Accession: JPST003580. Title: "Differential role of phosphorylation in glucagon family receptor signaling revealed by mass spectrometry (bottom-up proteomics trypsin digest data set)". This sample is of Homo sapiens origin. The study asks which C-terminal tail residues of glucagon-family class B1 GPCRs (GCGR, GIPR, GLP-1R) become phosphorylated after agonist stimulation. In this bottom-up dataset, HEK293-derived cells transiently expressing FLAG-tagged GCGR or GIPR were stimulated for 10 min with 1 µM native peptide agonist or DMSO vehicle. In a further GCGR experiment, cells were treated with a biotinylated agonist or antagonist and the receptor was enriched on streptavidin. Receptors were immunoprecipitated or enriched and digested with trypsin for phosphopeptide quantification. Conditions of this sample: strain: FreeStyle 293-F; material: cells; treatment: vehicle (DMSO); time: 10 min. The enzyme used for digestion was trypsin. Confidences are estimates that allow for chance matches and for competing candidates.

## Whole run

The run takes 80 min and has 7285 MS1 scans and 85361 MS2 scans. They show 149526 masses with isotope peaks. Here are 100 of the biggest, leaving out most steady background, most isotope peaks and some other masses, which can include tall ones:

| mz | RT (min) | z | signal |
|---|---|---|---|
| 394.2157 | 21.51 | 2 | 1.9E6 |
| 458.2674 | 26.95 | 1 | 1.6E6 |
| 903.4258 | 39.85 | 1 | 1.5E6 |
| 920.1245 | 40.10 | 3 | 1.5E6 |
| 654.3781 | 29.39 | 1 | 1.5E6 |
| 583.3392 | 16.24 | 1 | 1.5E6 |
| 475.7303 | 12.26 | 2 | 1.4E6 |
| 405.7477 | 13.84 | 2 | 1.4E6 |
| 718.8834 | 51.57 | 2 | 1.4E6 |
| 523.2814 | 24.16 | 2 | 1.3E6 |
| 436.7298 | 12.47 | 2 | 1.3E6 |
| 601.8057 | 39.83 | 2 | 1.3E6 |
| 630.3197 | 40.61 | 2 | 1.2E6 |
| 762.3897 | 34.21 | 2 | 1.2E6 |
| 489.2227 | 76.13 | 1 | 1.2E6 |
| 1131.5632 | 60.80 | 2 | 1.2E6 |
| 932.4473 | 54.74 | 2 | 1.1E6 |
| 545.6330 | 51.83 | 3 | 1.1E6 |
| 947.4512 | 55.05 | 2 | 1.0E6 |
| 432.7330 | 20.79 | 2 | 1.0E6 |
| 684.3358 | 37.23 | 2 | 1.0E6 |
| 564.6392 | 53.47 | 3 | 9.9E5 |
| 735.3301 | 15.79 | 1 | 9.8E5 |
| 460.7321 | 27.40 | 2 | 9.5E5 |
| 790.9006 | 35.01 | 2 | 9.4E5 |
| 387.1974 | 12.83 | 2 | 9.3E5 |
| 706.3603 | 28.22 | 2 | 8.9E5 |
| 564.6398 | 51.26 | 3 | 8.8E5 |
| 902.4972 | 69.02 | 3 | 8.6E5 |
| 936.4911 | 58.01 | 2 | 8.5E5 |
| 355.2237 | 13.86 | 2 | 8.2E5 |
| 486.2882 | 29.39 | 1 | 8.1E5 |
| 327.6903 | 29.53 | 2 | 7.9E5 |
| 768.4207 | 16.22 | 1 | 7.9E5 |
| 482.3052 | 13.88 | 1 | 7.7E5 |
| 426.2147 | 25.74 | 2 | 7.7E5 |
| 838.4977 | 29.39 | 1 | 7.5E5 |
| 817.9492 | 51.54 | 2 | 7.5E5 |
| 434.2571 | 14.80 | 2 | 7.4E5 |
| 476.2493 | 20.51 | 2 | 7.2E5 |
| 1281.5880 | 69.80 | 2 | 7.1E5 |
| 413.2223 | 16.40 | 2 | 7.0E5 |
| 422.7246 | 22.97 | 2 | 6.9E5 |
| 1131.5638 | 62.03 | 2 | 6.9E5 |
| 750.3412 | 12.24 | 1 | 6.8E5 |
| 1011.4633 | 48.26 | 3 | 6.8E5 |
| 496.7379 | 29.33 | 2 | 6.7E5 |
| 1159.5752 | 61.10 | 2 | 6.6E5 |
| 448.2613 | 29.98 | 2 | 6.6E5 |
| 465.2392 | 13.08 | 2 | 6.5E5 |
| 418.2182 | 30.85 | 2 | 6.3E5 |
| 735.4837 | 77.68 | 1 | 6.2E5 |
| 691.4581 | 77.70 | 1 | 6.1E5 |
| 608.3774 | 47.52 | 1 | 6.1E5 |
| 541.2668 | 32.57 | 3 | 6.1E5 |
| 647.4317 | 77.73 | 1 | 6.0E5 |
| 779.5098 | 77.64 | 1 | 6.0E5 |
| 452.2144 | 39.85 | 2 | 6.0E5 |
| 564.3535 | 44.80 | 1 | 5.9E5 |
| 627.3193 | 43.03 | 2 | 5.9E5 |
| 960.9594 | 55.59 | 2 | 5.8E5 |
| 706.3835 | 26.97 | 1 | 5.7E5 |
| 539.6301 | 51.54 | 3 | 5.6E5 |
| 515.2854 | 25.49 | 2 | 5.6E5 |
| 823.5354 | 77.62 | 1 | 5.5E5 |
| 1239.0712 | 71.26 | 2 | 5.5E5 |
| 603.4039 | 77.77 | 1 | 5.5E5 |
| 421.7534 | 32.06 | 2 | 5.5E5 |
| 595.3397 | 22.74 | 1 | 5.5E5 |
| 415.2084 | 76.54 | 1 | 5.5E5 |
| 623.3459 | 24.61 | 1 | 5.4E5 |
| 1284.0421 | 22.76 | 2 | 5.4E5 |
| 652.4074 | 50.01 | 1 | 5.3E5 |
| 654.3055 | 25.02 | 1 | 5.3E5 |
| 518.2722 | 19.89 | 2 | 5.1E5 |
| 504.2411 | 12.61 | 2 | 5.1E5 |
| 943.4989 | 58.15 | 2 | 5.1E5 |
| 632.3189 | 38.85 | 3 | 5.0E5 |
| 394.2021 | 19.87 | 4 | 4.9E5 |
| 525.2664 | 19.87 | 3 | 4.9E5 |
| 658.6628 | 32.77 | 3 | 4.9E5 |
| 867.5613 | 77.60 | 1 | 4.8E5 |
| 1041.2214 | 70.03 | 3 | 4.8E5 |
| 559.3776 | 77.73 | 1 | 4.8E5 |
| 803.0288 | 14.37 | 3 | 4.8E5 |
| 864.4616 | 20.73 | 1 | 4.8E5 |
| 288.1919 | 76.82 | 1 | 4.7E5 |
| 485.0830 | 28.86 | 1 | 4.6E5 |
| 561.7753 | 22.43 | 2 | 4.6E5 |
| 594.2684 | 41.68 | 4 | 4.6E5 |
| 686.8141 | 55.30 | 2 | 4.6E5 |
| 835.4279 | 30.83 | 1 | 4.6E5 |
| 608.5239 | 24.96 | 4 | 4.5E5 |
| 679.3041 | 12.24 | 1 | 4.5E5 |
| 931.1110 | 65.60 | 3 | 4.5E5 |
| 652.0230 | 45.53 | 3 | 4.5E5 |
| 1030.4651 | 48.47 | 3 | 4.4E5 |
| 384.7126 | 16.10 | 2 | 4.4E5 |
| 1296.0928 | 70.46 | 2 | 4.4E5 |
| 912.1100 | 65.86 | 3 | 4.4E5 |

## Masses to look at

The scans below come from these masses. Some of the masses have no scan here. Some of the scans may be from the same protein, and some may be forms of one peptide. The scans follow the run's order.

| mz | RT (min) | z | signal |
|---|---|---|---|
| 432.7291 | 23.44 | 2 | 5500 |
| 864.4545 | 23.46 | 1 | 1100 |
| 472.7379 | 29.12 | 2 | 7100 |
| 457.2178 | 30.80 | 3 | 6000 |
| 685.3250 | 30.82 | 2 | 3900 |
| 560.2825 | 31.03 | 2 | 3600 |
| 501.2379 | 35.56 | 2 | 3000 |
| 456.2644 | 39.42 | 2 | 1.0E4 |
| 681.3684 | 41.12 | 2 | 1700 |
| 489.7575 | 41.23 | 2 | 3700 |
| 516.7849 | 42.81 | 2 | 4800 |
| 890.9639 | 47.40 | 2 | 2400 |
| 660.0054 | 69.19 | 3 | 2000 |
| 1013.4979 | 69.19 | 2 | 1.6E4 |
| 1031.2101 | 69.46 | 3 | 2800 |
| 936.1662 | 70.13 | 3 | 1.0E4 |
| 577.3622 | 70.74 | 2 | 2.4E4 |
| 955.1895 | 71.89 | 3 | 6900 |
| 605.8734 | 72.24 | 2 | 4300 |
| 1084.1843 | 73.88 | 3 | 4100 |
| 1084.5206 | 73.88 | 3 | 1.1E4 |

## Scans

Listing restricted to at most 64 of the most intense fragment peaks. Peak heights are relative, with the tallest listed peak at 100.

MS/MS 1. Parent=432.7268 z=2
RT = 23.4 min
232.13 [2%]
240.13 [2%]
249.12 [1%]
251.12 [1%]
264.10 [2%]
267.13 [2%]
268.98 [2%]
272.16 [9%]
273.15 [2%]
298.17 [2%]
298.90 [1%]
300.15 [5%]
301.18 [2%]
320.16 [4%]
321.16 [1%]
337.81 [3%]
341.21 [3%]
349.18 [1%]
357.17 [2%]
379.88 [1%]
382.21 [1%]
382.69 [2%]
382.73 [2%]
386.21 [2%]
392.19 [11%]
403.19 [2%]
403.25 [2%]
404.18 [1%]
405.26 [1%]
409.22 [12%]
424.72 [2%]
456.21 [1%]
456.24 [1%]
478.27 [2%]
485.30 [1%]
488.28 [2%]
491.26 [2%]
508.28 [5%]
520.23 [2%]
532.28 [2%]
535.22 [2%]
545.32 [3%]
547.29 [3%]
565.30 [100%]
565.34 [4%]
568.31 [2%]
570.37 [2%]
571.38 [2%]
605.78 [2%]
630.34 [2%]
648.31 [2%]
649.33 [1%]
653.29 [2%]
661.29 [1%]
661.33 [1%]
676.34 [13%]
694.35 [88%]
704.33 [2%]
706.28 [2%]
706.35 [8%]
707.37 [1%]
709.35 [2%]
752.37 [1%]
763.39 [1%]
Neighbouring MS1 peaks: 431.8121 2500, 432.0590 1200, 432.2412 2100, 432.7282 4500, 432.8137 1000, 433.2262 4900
Putative IDs:
1) [Carbamidomethyl]-IEGVYAR [fairly confident]
What each peak is: 272.16 (a2), 300.15 (b2), 320.16 (int(GVY)), 357.17 (b3), 392.19 (y3-NH3), 409.22 (y3), 456.24 (b4), 491.26 (y4-NH3), 508.28 (y4), 565.30 (y5), 676.34 (y6-H2O), 694.35 (y6)

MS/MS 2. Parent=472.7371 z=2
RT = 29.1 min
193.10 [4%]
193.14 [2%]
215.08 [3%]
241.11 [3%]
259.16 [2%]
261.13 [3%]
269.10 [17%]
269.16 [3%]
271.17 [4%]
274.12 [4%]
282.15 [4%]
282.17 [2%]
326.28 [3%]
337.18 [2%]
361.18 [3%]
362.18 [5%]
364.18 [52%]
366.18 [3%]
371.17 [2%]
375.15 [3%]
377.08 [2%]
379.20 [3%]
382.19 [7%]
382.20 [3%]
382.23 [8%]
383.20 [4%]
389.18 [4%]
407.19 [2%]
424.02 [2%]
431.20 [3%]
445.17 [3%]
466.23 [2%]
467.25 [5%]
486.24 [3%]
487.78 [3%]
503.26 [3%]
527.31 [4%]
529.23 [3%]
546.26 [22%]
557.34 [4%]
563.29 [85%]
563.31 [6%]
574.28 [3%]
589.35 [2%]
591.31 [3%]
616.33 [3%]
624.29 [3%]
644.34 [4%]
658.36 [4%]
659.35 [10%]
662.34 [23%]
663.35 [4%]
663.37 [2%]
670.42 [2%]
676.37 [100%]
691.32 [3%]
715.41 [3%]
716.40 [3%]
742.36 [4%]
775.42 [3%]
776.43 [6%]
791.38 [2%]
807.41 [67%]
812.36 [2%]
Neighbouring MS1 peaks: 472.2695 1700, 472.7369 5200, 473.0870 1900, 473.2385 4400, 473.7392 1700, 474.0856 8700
Putative IDs:
1) HMLPSGFR [confident]
What each peak is: 241.11 (a2), 269.10 (b2), 282.15 (y5^2), 362.18 (y3-NH3), 364.18 (b3-H2O), 379.20 (y3), 382.19 (b3), 389.18 (int(PSGF)), 466.23 (y4), 546.26 (y5-NH3), 563.29 (y5), 658.36 (y6-H2O), 659.35 (y6-NH3), 676.37 (y6), 807.41 (y7)

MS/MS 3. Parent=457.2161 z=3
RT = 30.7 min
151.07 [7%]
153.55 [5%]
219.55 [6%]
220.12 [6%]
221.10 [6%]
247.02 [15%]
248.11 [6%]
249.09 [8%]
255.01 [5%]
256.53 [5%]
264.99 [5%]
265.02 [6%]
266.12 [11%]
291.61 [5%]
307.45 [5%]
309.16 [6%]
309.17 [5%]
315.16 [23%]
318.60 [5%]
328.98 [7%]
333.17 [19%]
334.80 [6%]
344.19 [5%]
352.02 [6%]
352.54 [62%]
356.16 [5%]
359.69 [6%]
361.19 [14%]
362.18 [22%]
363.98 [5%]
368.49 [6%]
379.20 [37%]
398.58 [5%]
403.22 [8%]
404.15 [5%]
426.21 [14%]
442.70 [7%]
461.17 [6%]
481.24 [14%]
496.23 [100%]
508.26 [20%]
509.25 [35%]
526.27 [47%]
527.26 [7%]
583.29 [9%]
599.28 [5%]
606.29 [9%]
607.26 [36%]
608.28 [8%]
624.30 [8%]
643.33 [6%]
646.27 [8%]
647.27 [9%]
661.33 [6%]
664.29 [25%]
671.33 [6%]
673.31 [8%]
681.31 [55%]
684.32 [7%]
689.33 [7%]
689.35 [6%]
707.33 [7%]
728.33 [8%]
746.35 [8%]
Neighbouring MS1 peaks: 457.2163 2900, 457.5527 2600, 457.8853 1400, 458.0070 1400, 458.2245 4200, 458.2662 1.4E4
Putative IDs:
1) QHLFYGQYEGK [confident]
What each peak is: 248.11 (b2-H2O), 249.09 (b2-NH3), 266.12 (b2), 315.16 (y3-H2O), 333.17 (y3), 361.19 (b3-H2O), 362.18 (b3-NH3), 379.20 (b3), 496.23 (y4), 508.26 (b4-H2O), 509.25 (b4-NH3), 526.27 (b4), 606.29 (y5-H2O), 607.26 (y5-NH3), 624.30 (y5), 664.29 (y6-NH3), 671.33 (b5-H2O), 681.31 (y6), 689.35 (b5), 728.33 (b6-H2O), 746.35 (b6)

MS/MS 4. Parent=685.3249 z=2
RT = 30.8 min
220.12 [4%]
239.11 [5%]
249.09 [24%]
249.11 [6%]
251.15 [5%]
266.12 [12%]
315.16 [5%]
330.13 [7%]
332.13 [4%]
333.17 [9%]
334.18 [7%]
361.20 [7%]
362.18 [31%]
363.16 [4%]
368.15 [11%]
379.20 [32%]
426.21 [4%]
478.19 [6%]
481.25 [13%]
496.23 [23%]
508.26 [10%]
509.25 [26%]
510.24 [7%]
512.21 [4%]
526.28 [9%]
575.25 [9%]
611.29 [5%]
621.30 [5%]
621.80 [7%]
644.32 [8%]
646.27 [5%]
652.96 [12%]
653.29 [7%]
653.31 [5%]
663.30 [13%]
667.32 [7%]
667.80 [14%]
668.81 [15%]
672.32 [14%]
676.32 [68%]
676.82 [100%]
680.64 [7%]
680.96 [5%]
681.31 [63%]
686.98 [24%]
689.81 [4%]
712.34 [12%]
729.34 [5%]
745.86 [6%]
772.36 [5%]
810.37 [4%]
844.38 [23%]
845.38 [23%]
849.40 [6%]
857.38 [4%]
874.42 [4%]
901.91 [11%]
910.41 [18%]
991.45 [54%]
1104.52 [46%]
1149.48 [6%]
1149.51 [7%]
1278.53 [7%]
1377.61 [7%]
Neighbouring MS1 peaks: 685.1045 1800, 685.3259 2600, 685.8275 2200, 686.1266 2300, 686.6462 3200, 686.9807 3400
Same neutral mass as scan 3, at another charge and at about the same time. Shared peaks include that scan's b2, b3, b4, y3, y4 and y6.
Putative IDs:
1) QHLFYGQYEGK [confident]
What each peak is: 249.09 (b2-NH3), 251.15 (int(HL)), 266.12 (b2), 315.16 (y3-H2O), 333.17 (y3), 361.20 (b3-H2O), 362.18 (b3-NH3), 379.20 (b3), 478.19 (int(GQYE)), 496.23 (y4), 508.26 (b4-H2O), 509.25 (b4-NH3), 510.24 (b8-H2O^2), 512.21 (int(YGQY)), 526.28 (b4), 575.25 (b9-NH3^2), 621.30 (y10^2), 621.80 (y10^2 13C), 663.30 (y6-H2O), 672.32 (b5-NH3), 676.32 (precursor-H2O^2), 676.82 (precursor-NH3^2), 681.31 (y6), 729.34 (b6-NH3), 844.38 (y7), 845.38 (y7 13C), 857.38 (b7-NH3), 874.42 (b7), 991.45 (y8), 1104.52 (y9), 1149.51 (b9-NH3)

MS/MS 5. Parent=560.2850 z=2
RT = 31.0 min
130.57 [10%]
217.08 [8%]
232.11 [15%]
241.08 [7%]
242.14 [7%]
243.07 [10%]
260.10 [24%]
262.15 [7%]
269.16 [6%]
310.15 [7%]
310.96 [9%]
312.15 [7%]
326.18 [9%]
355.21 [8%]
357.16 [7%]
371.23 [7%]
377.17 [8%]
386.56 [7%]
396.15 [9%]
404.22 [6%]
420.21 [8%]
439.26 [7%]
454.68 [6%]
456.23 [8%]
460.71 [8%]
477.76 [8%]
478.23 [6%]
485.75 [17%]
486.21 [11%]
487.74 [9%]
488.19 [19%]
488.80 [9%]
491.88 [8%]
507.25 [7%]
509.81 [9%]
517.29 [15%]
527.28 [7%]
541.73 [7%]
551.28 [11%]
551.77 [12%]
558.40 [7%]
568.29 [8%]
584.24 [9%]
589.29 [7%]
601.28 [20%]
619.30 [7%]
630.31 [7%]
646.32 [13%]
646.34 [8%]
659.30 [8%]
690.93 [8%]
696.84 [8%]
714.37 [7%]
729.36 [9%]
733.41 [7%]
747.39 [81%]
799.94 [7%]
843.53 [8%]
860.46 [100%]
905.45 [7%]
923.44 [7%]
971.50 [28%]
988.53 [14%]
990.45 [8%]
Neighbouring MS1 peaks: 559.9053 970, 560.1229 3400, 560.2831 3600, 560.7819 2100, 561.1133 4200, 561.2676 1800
Putative IDs:
1) MQITEEQIK [confident]
What each peak is: 232.11 (a2), 260.10 (b2), 371.23 (y3-NH3), 456.23 (b4-H2O), 485.75 (y8-H2O^2), 488.19 (int(TEEQ)), 517.29 (y4), 551.28 (precursor-H2O^2), 551.77 (precursor-NH3^2), 646.34 (y5), 729.36 (y6-H2O), 747.39 (y6), 860.46 (y7), 971.50 (y8-NH3), 988.53 (y8)

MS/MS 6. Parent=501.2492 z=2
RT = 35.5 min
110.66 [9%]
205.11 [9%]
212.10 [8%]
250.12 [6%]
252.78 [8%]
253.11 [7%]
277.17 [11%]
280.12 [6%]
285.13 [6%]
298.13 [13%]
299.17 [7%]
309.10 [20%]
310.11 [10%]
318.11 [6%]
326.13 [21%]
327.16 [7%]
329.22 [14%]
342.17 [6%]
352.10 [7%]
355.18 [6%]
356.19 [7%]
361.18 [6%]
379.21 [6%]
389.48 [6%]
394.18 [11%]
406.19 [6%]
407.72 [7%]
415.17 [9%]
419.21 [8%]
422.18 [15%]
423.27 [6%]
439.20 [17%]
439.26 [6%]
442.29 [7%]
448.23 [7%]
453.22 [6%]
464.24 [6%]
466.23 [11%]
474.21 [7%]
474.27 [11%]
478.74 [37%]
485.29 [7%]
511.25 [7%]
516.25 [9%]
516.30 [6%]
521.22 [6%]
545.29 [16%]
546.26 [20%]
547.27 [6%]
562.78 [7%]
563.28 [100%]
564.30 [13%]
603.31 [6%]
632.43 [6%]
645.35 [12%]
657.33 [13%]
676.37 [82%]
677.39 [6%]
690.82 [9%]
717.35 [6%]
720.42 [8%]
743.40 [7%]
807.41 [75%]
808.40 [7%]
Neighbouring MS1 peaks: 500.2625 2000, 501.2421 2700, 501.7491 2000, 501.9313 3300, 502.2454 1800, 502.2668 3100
Relative to scan 2, this peptide measures about 57.02 Da heavier. Shared peaks include scan 2's y3, y4, y5, y6 and y7. Moved by the same mass: that scan's b2 to 326.13, b3 to 439.20.
Putative IDs:
1) [Carbamidomethyl]-HMLPSGFR [leaning]
2) H[Carbamidomethyl]MLPSGFR [doubtful]
What each peak is for the leading candidate: 298.13 (a2), 326.13 (b2), 379.21 (y3), 439.20 (b3), 448.23 (y4-H2O), 466.23 (y4), 545.29 (y5-H2O), 546.26 (y5-NH3), 563.28 (y5), 676.37 (y6), 807.41 (y7)

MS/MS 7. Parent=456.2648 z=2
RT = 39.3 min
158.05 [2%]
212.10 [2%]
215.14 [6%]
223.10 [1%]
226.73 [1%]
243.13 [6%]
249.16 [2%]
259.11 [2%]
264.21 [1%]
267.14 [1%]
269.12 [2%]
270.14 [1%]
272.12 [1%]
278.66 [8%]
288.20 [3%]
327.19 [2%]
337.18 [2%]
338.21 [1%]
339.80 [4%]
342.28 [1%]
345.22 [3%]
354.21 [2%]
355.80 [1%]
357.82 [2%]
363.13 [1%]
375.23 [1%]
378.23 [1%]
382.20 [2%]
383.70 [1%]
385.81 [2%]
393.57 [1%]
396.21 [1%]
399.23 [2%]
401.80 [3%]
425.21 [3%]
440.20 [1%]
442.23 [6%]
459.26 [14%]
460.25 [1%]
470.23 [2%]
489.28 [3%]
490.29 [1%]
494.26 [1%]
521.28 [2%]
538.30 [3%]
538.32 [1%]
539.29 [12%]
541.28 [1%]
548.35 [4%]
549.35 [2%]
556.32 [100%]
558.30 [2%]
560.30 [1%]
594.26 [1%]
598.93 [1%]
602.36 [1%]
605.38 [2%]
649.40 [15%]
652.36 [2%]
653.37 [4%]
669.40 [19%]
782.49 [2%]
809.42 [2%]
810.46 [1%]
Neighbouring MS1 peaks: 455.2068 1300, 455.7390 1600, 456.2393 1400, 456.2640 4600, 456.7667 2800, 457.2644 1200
Putative IDs:
1) ELLPNGLR [confident]
What each peak is: 215.14 (a2), 243.13 (b2), 270.14 (y5-NH3^2), 278.66 (y5^2), 288.20 (y2), 338.21 (b3-H2O), 345.22 (y3), 442.23 (y4-NH3), 459.26 (y4), 539.29 (y5-NH3), 556.32 (y5), 652.36 (y6-NH3), 669.40 (y6), 782.49 (y7)

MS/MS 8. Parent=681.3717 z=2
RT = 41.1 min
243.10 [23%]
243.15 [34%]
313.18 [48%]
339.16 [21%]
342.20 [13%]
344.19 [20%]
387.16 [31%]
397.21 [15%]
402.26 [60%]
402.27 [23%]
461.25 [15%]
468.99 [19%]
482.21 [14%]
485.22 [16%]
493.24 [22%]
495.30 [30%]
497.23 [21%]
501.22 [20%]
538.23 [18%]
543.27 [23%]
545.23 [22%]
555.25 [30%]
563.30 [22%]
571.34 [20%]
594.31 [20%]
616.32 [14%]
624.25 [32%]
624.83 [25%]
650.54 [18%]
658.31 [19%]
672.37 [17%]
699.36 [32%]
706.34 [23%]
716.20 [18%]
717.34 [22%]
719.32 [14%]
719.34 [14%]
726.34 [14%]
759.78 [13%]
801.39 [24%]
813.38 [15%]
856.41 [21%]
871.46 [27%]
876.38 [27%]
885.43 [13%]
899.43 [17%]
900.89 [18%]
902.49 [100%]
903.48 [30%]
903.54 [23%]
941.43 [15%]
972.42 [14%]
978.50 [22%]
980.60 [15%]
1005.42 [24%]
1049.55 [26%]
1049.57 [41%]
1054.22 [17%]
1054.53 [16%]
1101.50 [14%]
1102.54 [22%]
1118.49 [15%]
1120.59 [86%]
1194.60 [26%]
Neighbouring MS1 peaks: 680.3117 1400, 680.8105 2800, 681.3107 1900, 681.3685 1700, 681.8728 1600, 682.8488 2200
Putative IDs:
1) LQAFREVQ[Deamidated]ELK [leaning]
2) LQAFR[Deamidated]EVQELK [doubtful]
What each peak is for the leading candidate: 313.18 (b3), 543.27 (b9-NH3^2), 616.32 (y10-NH3^2), 624.83 (y10^2), 672.37 (precursor-H2O^2), 902.49 (y7), 1049.57 (y8), 1102.54 (b9), 1120.59 (y9)

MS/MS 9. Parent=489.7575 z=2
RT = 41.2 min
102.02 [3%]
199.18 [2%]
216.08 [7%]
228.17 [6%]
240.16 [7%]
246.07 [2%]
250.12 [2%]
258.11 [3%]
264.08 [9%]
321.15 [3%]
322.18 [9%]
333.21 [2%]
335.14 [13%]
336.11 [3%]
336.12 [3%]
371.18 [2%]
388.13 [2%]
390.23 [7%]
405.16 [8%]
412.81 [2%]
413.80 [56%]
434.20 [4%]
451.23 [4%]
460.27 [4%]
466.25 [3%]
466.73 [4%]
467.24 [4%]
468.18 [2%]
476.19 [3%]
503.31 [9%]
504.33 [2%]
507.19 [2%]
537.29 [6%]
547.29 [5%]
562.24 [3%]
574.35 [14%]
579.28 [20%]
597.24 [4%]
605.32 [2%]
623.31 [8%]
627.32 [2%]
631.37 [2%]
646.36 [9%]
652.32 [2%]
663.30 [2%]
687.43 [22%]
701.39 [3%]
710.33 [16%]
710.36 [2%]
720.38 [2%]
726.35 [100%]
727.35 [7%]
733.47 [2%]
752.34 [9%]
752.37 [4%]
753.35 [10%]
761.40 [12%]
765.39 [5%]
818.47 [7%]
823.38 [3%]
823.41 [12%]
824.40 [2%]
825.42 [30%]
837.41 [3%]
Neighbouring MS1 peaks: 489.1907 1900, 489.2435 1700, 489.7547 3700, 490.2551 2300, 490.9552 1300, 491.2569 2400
Putative IDs:
1) C[Carbamidomethyl]MLALGSVK [confident]
What each peak is: 228.17 (y2-H2O), 264.08 (a2), 333.21 (y3), 390.23 (y4), 405.16 (b3), 476.19 (b4), 503.31 (y5), 574.35 (y6), 687.43 (y7), 818.47 (y8)

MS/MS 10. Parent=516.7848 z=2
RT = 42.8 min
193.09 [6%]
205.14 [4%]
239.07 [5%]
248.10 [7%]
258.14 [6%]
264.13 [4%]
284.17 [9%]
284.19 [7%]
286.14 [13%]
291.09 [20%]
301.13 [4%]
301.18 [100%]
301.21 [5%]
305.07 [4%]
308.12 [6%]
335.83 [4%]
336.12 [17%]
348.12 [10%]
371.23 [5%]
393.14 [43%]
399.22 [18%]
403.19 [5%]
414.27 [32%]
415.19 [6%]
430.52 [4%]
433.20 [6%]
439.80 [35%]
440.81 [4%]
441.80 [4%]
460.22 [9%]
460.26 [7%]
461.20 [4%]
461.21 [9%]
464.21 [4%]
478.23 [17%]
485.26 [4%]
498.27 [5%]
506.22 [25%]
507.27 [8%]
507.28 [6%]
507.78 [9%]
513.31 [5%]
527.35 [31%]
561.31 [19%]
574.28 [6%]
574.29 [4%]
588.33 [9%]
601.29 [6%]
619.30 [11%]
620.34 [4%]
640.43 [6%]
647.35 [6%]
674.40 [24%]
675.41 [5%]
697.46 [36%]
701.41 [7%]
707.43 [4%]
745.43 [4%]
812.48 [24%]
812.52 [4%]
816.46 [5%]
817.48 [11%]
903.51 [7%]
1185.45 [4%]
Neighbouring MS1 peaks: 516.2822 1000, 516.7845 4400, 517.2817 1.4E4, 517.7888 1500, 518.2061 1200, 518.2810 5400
Putative IDs:
1) [Carbamidomethyl]-YDGIILPGK [fairly confident]
What each peak is: 193.09 (a1), 284.19 (int(GII)), 286.14 (int(DGI)), 301.18 (y3), 308.12 (a2), 336.12 (b2), 393.14 (b3), 399.22 (int(DGII)), 414.27 (y4), 478.23 (a4), 506.22 (b4), 507.78 (precursor-H2O^2), 527.35 (y5), 601.29 (b5-H2O), 619.30 (b5), 640.43 (y6), 697.46 (y7), 812.48 (y8)

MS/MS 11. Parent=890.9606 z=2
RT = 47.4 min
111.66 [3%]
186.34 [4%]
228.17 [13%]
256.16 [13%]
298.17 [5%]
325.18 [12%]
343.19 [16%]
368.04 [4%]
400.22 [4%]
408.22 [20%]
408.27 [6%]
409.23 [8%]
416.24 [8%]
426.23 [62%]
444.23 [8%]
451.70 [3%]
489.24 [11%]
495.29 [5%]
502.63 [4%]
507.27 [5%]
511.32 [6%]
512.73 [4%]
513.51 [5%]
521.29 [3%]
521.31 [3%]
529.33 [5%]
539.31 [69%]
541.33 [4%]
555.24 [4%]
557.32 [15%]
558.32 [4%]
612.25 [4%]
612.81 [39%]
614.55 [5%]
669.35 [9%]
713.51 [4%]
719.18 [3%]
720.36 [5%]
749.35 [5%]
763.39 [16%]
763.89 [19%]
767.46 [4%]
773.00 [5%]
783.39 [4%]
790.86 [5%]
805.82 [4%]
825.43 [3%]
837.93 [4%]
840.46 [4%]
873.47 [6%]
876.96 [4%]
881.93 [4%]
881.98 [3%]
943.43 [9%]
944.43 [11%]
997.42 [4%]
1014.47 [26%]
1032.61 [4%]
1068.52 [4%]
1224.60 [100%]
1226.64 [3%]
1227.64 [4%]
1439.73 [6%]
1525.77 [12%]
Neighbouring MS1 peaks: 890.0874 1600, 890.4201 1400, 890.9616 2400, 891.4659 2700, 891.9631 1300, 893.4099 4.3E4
Putative IDs: none found

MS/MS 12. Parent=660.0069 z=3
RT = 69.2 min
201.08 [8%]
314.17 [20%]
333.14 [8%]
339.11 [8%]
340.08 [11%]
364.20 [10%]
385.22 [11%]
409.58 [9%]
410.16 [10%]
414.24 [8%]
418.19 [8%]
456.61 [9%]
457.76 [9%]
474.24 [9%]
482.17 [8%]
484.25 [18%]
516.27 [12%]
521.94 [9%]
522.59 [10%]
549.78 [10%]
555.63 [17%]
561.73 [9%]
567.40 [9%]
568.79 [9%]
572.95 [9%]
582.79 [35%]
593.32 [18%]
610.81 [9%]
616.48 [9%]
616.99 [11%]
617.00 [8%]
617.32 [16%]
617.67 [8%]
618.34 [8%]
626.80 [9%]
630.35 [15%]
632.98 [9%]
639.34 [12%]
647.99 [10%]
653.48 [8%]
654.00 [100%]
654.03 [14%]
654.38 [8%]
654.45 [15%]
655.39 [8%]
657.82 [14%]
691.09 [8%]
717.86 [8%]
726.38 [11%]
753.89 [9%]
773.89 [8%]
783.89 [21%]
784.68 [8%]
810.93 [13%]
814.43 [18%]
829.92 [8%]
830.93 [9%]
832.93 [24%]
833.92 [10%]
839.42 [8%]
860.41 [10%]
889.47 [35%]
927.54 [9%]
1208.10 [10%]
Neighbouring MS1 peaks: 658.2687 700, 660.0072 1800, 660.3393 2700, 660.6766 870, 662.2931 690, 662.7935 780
Putative IDs:
1) EALVDTLTGILSPVQEVR with a calcium ion in place of two protons (+37.947 Da); the site is not settled [doubtful]
What each peak is: 201.08 (b2), 314.17 (b3), 385.22 (y3-H2O), 593.32 (y16^3), 630.35 (y5), 654.00 (precursor-H2O^3), 814.43 (y7), 832.93 (y15^2), 889.47 (y16^2), 927.54 (y8)

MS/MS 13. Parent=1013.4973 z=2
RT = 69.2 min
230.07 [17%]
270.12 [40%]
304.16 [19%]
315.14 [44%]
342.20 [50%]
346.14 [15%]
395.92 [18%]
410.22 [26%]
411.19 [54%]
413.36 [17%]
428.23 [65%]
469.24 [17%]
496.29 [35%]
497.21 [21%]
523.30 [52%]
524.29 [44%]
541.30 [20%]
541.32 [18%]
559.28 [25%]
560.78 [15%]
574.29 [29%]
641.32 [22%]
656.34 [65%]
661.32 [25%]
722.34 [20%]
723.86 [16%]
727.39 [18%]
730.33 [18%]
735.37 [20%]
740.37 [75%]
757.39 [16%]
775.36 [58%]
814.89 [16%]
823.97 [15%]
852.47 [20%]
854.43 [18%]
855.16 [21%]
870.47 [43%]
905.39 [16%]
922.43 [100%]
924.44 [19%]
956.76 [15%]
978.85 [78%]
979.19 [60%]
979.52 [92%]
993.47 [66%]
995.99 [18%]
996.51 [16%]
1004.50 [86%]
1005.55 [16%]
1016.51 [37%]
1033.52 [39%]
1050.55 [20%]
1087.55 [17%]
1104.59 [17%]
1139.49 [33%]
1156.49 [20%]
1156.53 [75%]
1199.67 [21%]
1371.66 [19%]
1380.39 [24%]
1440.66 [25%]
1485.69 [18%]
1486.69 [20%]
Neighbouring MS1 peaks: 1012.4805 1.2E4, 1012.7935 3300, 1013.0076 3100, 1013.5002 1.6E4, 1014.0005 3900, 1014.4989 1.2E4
Putative IDs:
1) QWLIDTLYAFNSGNVER [confident]
What each peak is: 304.16 (y2), 315.14 (b2), 342.20 (int(LID)), 410.22 (b3-H2O), 411.19 (b3-NH3), 428.23 (b3), 523.30 (b4-H2O), 524.29 (b4-NH3), 541.30 (b4), 574.29 (y5), 656.34 (b5), 661.32 (y6), 740.37 (b6-NH3), 757.39 (b6), 775.36 (y7), 852.47 (b7-H2O), 870.47 (b7), 905.39 (y8-NH3), 922.43 (y8), 993.47 (y9), 1004.50 (precursor-H2O^2), 1016.51 (b8-NH3), 1033.52 (b8), 1087.55 (b9-NH3), 1139.49 (y10-NH3), 1156.53 (y10), 1485.69 (y13), 1486.69 (y13 13C)

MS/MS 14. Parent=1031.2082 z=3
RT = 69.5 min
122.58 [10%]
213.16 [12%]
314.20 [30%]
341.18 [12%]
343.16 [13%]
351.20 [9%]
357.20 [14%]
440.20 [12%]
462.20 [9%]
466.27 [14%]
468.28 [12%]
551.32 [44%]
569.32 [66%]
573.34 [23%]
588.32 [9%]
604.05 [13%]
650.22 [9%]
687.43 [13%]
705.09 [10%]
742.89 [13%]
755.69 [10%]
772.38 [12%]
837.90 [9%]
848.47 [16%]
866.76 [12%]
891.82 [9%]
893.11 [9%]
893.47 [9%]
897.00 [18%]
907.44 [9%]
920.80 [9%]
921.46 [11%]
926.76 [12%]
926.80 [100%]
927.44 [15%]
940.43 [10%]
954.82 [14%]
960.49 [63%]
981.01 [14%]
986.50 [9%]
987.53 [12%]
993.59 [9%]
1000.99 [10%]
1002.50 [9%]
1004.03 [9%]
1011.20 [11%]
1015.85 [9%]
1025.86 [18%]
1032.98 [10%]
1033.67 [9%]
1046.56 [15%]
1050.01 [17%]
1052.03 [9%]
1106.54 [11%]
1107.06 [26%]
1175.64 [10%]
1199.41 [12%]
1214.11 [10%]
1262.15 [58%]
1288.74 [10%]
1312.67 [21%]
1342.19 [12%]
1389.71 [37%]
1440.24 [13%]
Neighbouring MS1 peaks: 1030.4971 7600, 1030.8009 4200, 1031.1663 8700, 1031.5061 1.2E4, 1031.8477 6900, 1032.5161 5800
Putative IDs: unassigned

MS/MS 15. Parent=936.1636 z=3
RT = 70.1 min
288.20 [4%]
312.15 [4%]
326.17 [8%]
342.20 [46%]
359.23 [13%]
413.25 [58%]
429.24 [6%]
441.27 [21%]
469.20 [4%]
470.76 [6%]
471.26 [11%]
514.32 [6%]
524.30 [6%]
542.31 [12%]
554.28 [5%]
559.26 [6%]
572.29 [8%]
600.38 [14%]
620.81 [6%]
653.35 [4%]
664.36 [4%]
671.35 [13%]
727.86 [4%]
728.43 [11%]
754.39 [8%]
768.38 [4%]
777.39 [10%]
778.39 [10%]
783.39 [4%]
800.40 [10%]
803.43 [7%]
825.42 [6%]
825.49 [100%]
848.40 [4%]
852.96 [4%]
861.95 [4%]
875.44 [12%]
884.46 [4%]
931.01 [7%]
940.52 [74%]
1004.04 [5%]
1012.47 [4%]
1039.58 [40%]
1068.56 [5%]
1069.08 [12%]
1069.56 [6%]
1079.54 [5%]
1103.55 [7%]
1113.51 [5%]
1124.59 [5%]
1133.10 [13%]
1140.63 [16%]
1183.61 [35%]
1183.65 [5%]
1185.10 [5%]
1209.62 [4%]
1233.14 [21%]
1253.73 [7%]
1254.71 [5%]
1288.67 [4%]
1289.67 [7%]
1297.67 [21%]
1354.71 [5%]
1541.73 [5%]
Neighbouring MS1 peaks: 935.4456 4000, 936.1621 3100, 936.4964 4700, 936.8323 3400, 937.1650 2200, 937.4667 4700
Putative IDs:
1) VLEVTEEFGVHLAELTVDPQGALAIR [confident]
What each peak is: 288.20 (y2), 312.15 (int(VDP)), 342.20 (b3), 359.23 (y3), 413.25 (y8^2), 441.27 (b4), 470.76 (y9^2), 514.32 (a5), 524.30 (b5-H2O), 542.31 (b5), 600.38 (y6), 620.81 (b11^2), 653.35 (b6-H2O), 671.35 (b6), 728.43 (y7), 768.38 (b14-H2O^2), 777.39 (b14^2), 800.40 (b7), 825.49 (y8), 875.44 (b16-H2O^2), 884.46 (b16^2), 940.52 (y9), 1004.04 (y19^2), 1039.58 (y10), 1068.56 (y20^2), 1103.55 (b10), 1124.59 (y21-NH3^2), 1133.10 (y21^2), 1140.63 (y11), 1183.61 (y22^2), 1233.14 (y23^2), 1253.73 (y12), 1288.67 (y24-H2O^2), 1297.67 (y24^2)

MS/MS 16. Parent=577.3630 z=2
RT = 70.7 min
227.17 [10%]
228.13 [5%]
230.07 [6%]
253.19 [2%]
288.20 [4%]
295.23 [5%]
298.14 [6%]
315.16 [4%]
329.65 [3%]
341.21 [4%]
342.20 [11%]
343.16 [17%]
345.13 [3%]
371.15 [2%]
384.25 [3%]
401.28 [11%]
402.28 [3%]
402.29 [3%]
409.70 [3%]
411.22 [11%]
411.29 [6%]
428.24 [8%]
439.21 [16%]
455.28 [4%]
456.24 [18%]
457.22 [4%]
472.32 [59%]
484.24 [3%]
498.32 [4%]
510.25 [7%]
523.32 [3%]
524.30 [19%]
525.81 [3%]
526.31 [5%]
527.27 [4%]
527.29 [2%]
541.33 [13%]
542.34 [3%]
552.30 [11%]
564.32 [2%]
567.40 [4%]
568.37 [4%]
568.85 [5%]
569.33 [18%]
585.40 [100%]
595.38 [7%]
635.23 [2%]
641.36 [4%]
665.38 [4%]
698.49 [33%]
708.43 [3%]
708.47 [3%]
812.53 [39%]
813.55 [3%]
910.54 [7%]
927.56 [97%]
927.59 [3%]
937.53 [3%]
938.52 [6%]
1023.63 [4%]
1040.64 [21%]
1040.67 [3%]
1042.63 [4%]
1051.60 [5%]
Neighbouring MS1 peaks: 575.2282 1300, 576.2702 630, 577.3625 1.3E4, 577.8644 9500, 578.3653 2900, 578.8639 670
Putative IDs:
1) LLDNLLALIR [confident]
What each peak is: 227.17 (b2), 230.07 (int(DN)), 288.20 (y2), 342.20 (b3), 343.16 (int(LDN)), 384.25 (y3-NH3), 401.28 (y3), 411.29 (int(LLAL)), 428.24 (a4), 439.21 (b4-NH3), 455.28 (y8-H2O^2), 456.24 (b4), 472.32 (y4), 541.33 (a5), 552.30 (b5-NH3), 568.37 (precursor-H2O^2), 568.85 (precursor-NH3^2), 569.33 (b5), 585.40 (y5), 665.38 (b6-NH3), 698.49 (y6), 812.53 (y7), 910.54 (y8-NH3), 927.56 (y8), 1040.64 (y9)

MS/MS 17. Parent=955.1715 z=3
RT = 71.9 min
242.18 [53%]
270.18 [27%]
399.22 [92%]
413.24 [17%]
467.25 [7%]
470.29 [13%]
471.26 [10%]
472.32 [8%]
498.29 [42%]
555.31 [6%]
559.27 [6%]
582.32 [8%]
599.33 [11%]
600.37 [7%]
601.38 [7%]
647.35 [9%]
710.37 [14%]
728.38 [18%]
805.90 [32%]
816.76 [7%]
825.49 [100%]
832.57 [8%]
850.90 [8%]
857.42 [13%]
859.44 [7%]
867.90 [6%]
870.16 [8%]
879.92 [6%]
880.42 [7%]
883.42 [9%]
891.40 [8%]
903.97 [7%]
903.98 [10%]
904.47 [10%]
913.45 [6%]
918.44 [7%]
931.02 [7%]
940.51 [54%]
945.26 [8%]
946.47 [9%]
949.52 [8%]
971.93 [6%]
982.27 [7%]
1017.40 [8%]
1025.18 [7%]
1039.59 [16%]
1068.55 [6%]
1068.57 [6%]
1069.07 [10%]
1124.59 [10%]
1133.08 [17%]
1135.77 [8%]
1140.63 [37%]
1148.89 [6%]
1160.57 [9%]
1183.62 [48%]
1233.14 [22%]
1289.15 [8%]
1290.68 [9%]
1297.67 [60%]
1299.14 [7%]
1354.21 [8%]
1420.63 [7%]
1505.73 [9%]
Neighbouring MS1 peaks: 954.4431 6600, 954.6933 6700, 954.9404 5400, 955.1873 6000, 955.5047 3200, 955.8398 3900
Compared with scan 15, this peptide measures about 57.02 Da heavier. Shared peaks include that scan's y9, y10, y11, y20^2, y21^2, y22^2, y23^2 and y24^2. Moved by the same mass: that scan's b3 to 399.22, b4 to 498.29, b5 to 599.33, b6 to 728.38, b7 to 857.42.
Putative IDs:
1) [Carbamidomethyl]-VLEVTEEFGVHLAELTVDPQGALAIR [fairly confident]
What each peak is: 242.18 (a2), 270.18 (b2), 399.22 (b3), 413.24 (y8^2), 467.25 (int(PQGAL)), 470.29 (a4), 472.32 (y4), 498.29 (b4), 599.33 (b5), 600.37 (y6), 710.37 (b6-H2O), 728.38 (b6), 805.90 (b14^2), 825.49 (y8), 857.42 (b7), 903.97 (b16-H2O^2), 904.47 (b16-H2O^2 13C), 940.51 (y9), 949.52 (precursor-NH3^3), 1039.59 (y10), 1068.55 (b19^2), 1068.57 (y20^2), 1069.07 (y20^2 13C), 1124.59 (y21-NH3^2), 1133.08 (y21^2), 1140.63 (y11), 1160.57 (b10), 1183.62 (y22^2), 1233.14 (y23^2), 1289.15 (y24-NH3^2), 1297.67 (y24^2), 1354.21 (y25^2)

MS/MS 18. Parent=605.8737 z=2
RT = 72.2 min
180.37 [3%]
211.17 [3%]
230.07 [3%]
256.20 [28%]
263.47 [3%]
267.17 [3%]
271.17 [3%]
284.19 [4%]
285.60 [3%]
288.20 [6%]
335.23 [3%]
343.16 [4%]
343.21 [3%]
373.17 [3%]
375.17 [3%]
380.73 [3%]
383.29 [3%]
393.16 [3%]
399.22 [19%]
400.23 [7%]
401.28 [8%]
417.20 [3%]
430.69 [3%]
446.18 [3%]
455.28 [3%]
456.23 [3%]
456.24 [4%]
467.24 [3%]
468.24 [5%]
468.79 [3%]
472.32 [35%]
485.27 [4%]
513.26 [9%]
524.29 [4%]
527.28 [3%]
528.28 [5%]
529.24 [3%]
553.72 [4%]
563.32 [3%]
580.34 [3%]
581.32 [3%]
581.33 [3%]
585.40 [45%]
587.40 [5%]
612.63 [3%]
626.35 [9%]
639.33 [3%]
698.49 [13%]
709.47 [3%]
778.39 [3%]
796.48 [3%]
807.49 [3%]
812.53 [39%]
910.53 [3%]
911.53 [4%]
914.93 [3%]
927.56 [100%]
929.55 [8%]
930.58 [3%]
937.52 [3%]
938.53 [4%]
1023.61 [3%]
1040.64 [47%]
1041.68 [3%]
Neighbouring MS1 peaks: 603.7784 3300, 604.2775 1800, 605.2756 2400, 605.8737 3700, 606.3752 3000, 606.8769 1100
Relative to scan 16, the neutral mass is about 57.02 Da heavier. The peaks in common include scan 16's y2, y3, y4, y5, y6, y7, y8 and y9. Moved by the same mass: that scan's b2 to 284.19, b3 to 399.22, b4 to 513.26, b5 to 626.35.
Putative IDs:
1) [Carbamidomethyl]-LLDNLLALIR [fairly confident]
What each peak is: 230.07 (int(DN)), 256.20 (a2), 271.17 (y2-NH3), 284.19 (b2), 288.20 (y2), 343.16 (int(LDN)), 399.22 (b3), 401.28 (y3), 455.28 (y8-H2O^2), 456.24 (int(LDNL)), 472.32 (y4), 485.27 (a4), 513.26 (b4), 585.40 (y5), 626.35 (b5), 698.49 (y6), 812.53 (y7), 910.53 (y8-NH3), 927.56 (y8), 1023.61 (y9-NH3), 1040.64 (y9)

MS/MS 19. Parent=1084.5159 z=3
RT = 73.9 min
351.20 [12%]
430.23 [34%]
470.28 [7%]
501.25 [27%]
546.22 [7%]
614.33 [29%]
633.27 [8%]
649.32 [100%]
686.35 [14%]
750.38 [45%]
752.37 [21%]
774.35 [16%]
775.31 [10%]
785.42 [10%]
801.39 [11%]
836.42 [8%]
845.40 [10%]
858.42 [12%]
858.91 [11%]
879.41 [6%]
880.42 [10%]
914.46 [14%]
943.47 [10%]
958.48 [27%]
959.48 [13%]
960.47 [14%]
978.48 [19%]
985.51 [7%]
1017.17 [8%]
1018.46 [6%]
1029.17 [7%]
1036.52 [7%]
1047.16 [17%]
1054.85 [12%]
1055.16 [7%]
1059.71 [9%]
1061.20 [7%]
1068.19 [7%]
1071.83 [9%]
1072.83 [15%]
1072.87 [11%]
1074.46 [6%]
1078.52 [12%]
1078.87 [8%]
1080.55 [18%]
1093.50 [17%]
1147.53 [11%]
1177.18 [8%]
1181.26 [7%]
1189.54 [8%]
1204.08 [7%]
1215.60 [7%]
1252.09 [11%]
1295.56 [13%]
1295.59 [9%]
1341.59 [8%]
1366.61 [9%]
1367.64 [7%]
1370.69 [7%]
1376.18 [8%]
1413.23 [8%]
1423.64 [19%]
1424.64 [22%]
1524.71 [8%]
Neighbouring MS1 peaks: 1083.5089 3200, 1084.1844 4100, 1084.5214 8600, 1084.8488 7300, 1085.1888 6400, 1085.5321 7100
Putative IDs:
1) LC[Carbamidomethyl]QVLC[Carbamidomethyl]ALGN[Deamidated]QLC[Carbamidomethyl]ALLGADSDVETPSNFGK [tentative]
2) LC[Carbamidomethyl]QVLC[Carbamidomethyl]ALGNQLC[Carbamidomethyl]ALLGADSDVETPSNFGK picked at isotope +1 [doubtful]
3) LC[Carbamidomethyl]QVLC[Carbamidomethyl]ALGNQ[Deamidated]LC[Carbamidomethyl]ALLGADSDVETPSNFGK [doubtful]
What each peak is for the leading candidate: 351.20 (y3), 501.25 (b4), 614.33 (b5), 649.32 (y6), 750.38 (y7), 774.35 (b6), 845.40 (b7), 879.41 (y8), 958.48 (b8), 960.47 (y9-H2O), 978.48 (y9), 1078.52 (precursor-H2O^3), 1093.50 (y10), 1147.53 (y22^2), 1204.08 (y23^2), 1295.56 (y12), 1366.61 (y13), 1367.64 (y26-NH3^2), 1423.64 (y14), 1424.64 (y14 13C)

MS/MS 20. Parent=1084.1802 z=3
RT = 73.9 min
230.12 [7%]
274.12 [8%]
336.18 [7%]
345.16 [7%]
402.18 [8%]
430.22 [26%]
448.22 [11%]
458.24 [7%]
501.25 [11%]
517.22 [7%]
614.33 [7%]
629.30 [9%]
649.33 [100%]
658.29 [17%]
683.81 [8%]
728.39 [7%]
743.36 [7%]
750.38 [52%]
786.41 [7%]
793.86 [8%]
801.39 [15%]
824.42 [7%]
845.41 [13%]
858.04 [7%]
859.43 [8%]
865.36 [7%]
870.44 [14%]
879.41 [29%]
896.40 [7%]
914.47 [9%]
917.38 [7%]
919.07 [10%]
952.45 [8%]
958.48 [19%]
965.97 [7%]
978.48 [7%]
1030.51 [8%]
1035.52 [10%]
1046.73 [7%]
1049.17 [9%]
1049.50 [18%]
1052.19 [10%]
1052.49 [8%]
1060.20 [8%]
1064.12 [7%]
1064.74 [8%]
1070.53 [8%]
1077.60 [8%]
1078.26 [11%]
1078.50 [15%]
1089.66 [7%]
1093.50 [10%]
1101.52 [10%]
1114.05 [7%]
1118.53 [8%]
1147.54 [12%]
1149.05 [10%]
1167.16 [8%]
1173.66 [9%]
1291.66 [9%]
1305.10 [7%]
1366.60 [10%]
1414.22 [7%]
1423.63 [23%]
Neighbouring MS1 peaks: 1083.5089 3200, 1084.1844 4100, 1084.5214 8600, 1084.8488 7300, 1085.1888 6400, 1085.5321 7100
Putative IDs:
1) LC[Carbamidomethyl]QVLC[Carbamidomethyl]ALGNQLC[Carbamidomethyl]ALLGADSDVETPSNFGK [fairly confident]
What each peak is: 274.12 (b2), 345.16 (int(LC[Carbamidomethyl]A)), 402.18 (b3), 448.22 (y4-NH3), 458.24 (int(LC[Carbamidomethyl]AL)), 501.25 (b4), 614.33 (b5), 649.33 (y6), 683.81 (y13^2), 750.38 (y7), 845.41 (b7), 879.41 (y8), 958.48 (b8), 978.48 (y9), 1052.49 (y20-H2O^2), 1078.50 (precursor-NH3^3), 1093.50 (y10), 1118.53 (y21^2), 1366.60 (y13), 1423.63 (y14)

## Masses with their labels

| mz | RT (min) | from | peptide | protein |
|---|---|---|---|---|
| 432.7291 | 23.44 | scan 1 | [Carbamidomethyl]-IEGVYAR | RPL35A |
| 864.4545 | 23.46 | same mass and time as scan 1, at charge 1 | [Carbamidomethyl]-IEGVYAR | RPL35A |
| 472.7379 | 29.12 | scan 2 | HMLPSGFR | RPL32 |
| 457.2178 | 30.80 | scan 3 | QHLFYGQYEGK | IPO9 |
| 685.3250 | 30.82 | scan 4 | QHLFYGQYEGK | IPO9 |
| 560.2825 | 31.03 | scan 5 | MQITEEQIK | IPO9 |
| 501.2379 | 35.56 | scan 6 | [Carbamidomethyl]-HMLPSGFR (site uncertain) | RPL32 |
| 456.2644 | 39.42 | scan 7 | ELLPNGLR | IPO9 |
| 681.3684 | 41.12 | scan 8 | LQAFREVQ[Deamidated]ELK (site uncertain) | MYO18B |
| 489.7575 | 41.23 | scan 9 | C[Carbamidomethyl]MLALGSVK | IPO9 |
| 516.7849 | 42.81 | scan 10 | [Carbamidomethyl]-YDGIILPGK | RPL11 |
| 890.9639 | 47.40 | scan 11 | unlabelled | - |
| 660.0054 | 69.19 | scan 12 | EALVDTLTGILSPVQEVR plus a calcium ion in place of two protons (+37.947 Da), site not determined (only a guess) | IPO9, if the peptide is right |
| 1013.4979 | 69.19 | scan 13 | QWLIDTLYAFNSGNVER | PSMD13 |
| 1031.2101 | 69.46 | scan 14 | unlabelled | - |
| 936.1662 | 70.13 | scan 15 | VLEVTEEFGVHLAELTVDPQGALAIR | IPO9 |
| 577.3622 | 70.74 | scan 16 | LLDNLLALIR | XPO5 |
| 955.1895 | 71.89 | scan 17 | [Carbamidomethyl]-VLEVTEEFGVHLAELTVDPQGALAIR | IPO9 |
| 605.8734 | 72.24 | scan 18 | [Carbamidomethyl]-LLDNLLALIR | XPO5 |
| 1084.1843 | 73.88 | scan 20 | LC[Carbamidomethyl]QVLC[Carbamidomethyl]ALGNQLC[Carbamidomethyl]ALLGADSDVETPSNFGK | XPO5 |
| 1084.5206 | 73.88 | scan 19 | LC[Carbamidomethyl]QVLC[Carbamidomethyl]ALGN[Deamidated]QLC[Carbamidomethyl]ALLGADSDVETPSNFGK (only a guess) | XPO5, if the peptide is right |

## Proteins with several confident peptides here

- Scans 3, 4, 5, 7, 9, 15 and 17: 5 peptides of Importin-9 (IPO9, Q96P70). These scans cover residues 49-74, 111-118, 368-376, 450-458 and 847-857 of its 1041 residues. Scan 12 may belong here too.
- Scans 16, 18 and 20: 2 peptides of Exportin-5 (XPO5, Q9HAV4). These scans cover residues 322-351 and 772-781 of its 1204 residues. Scan 19 may belong here too.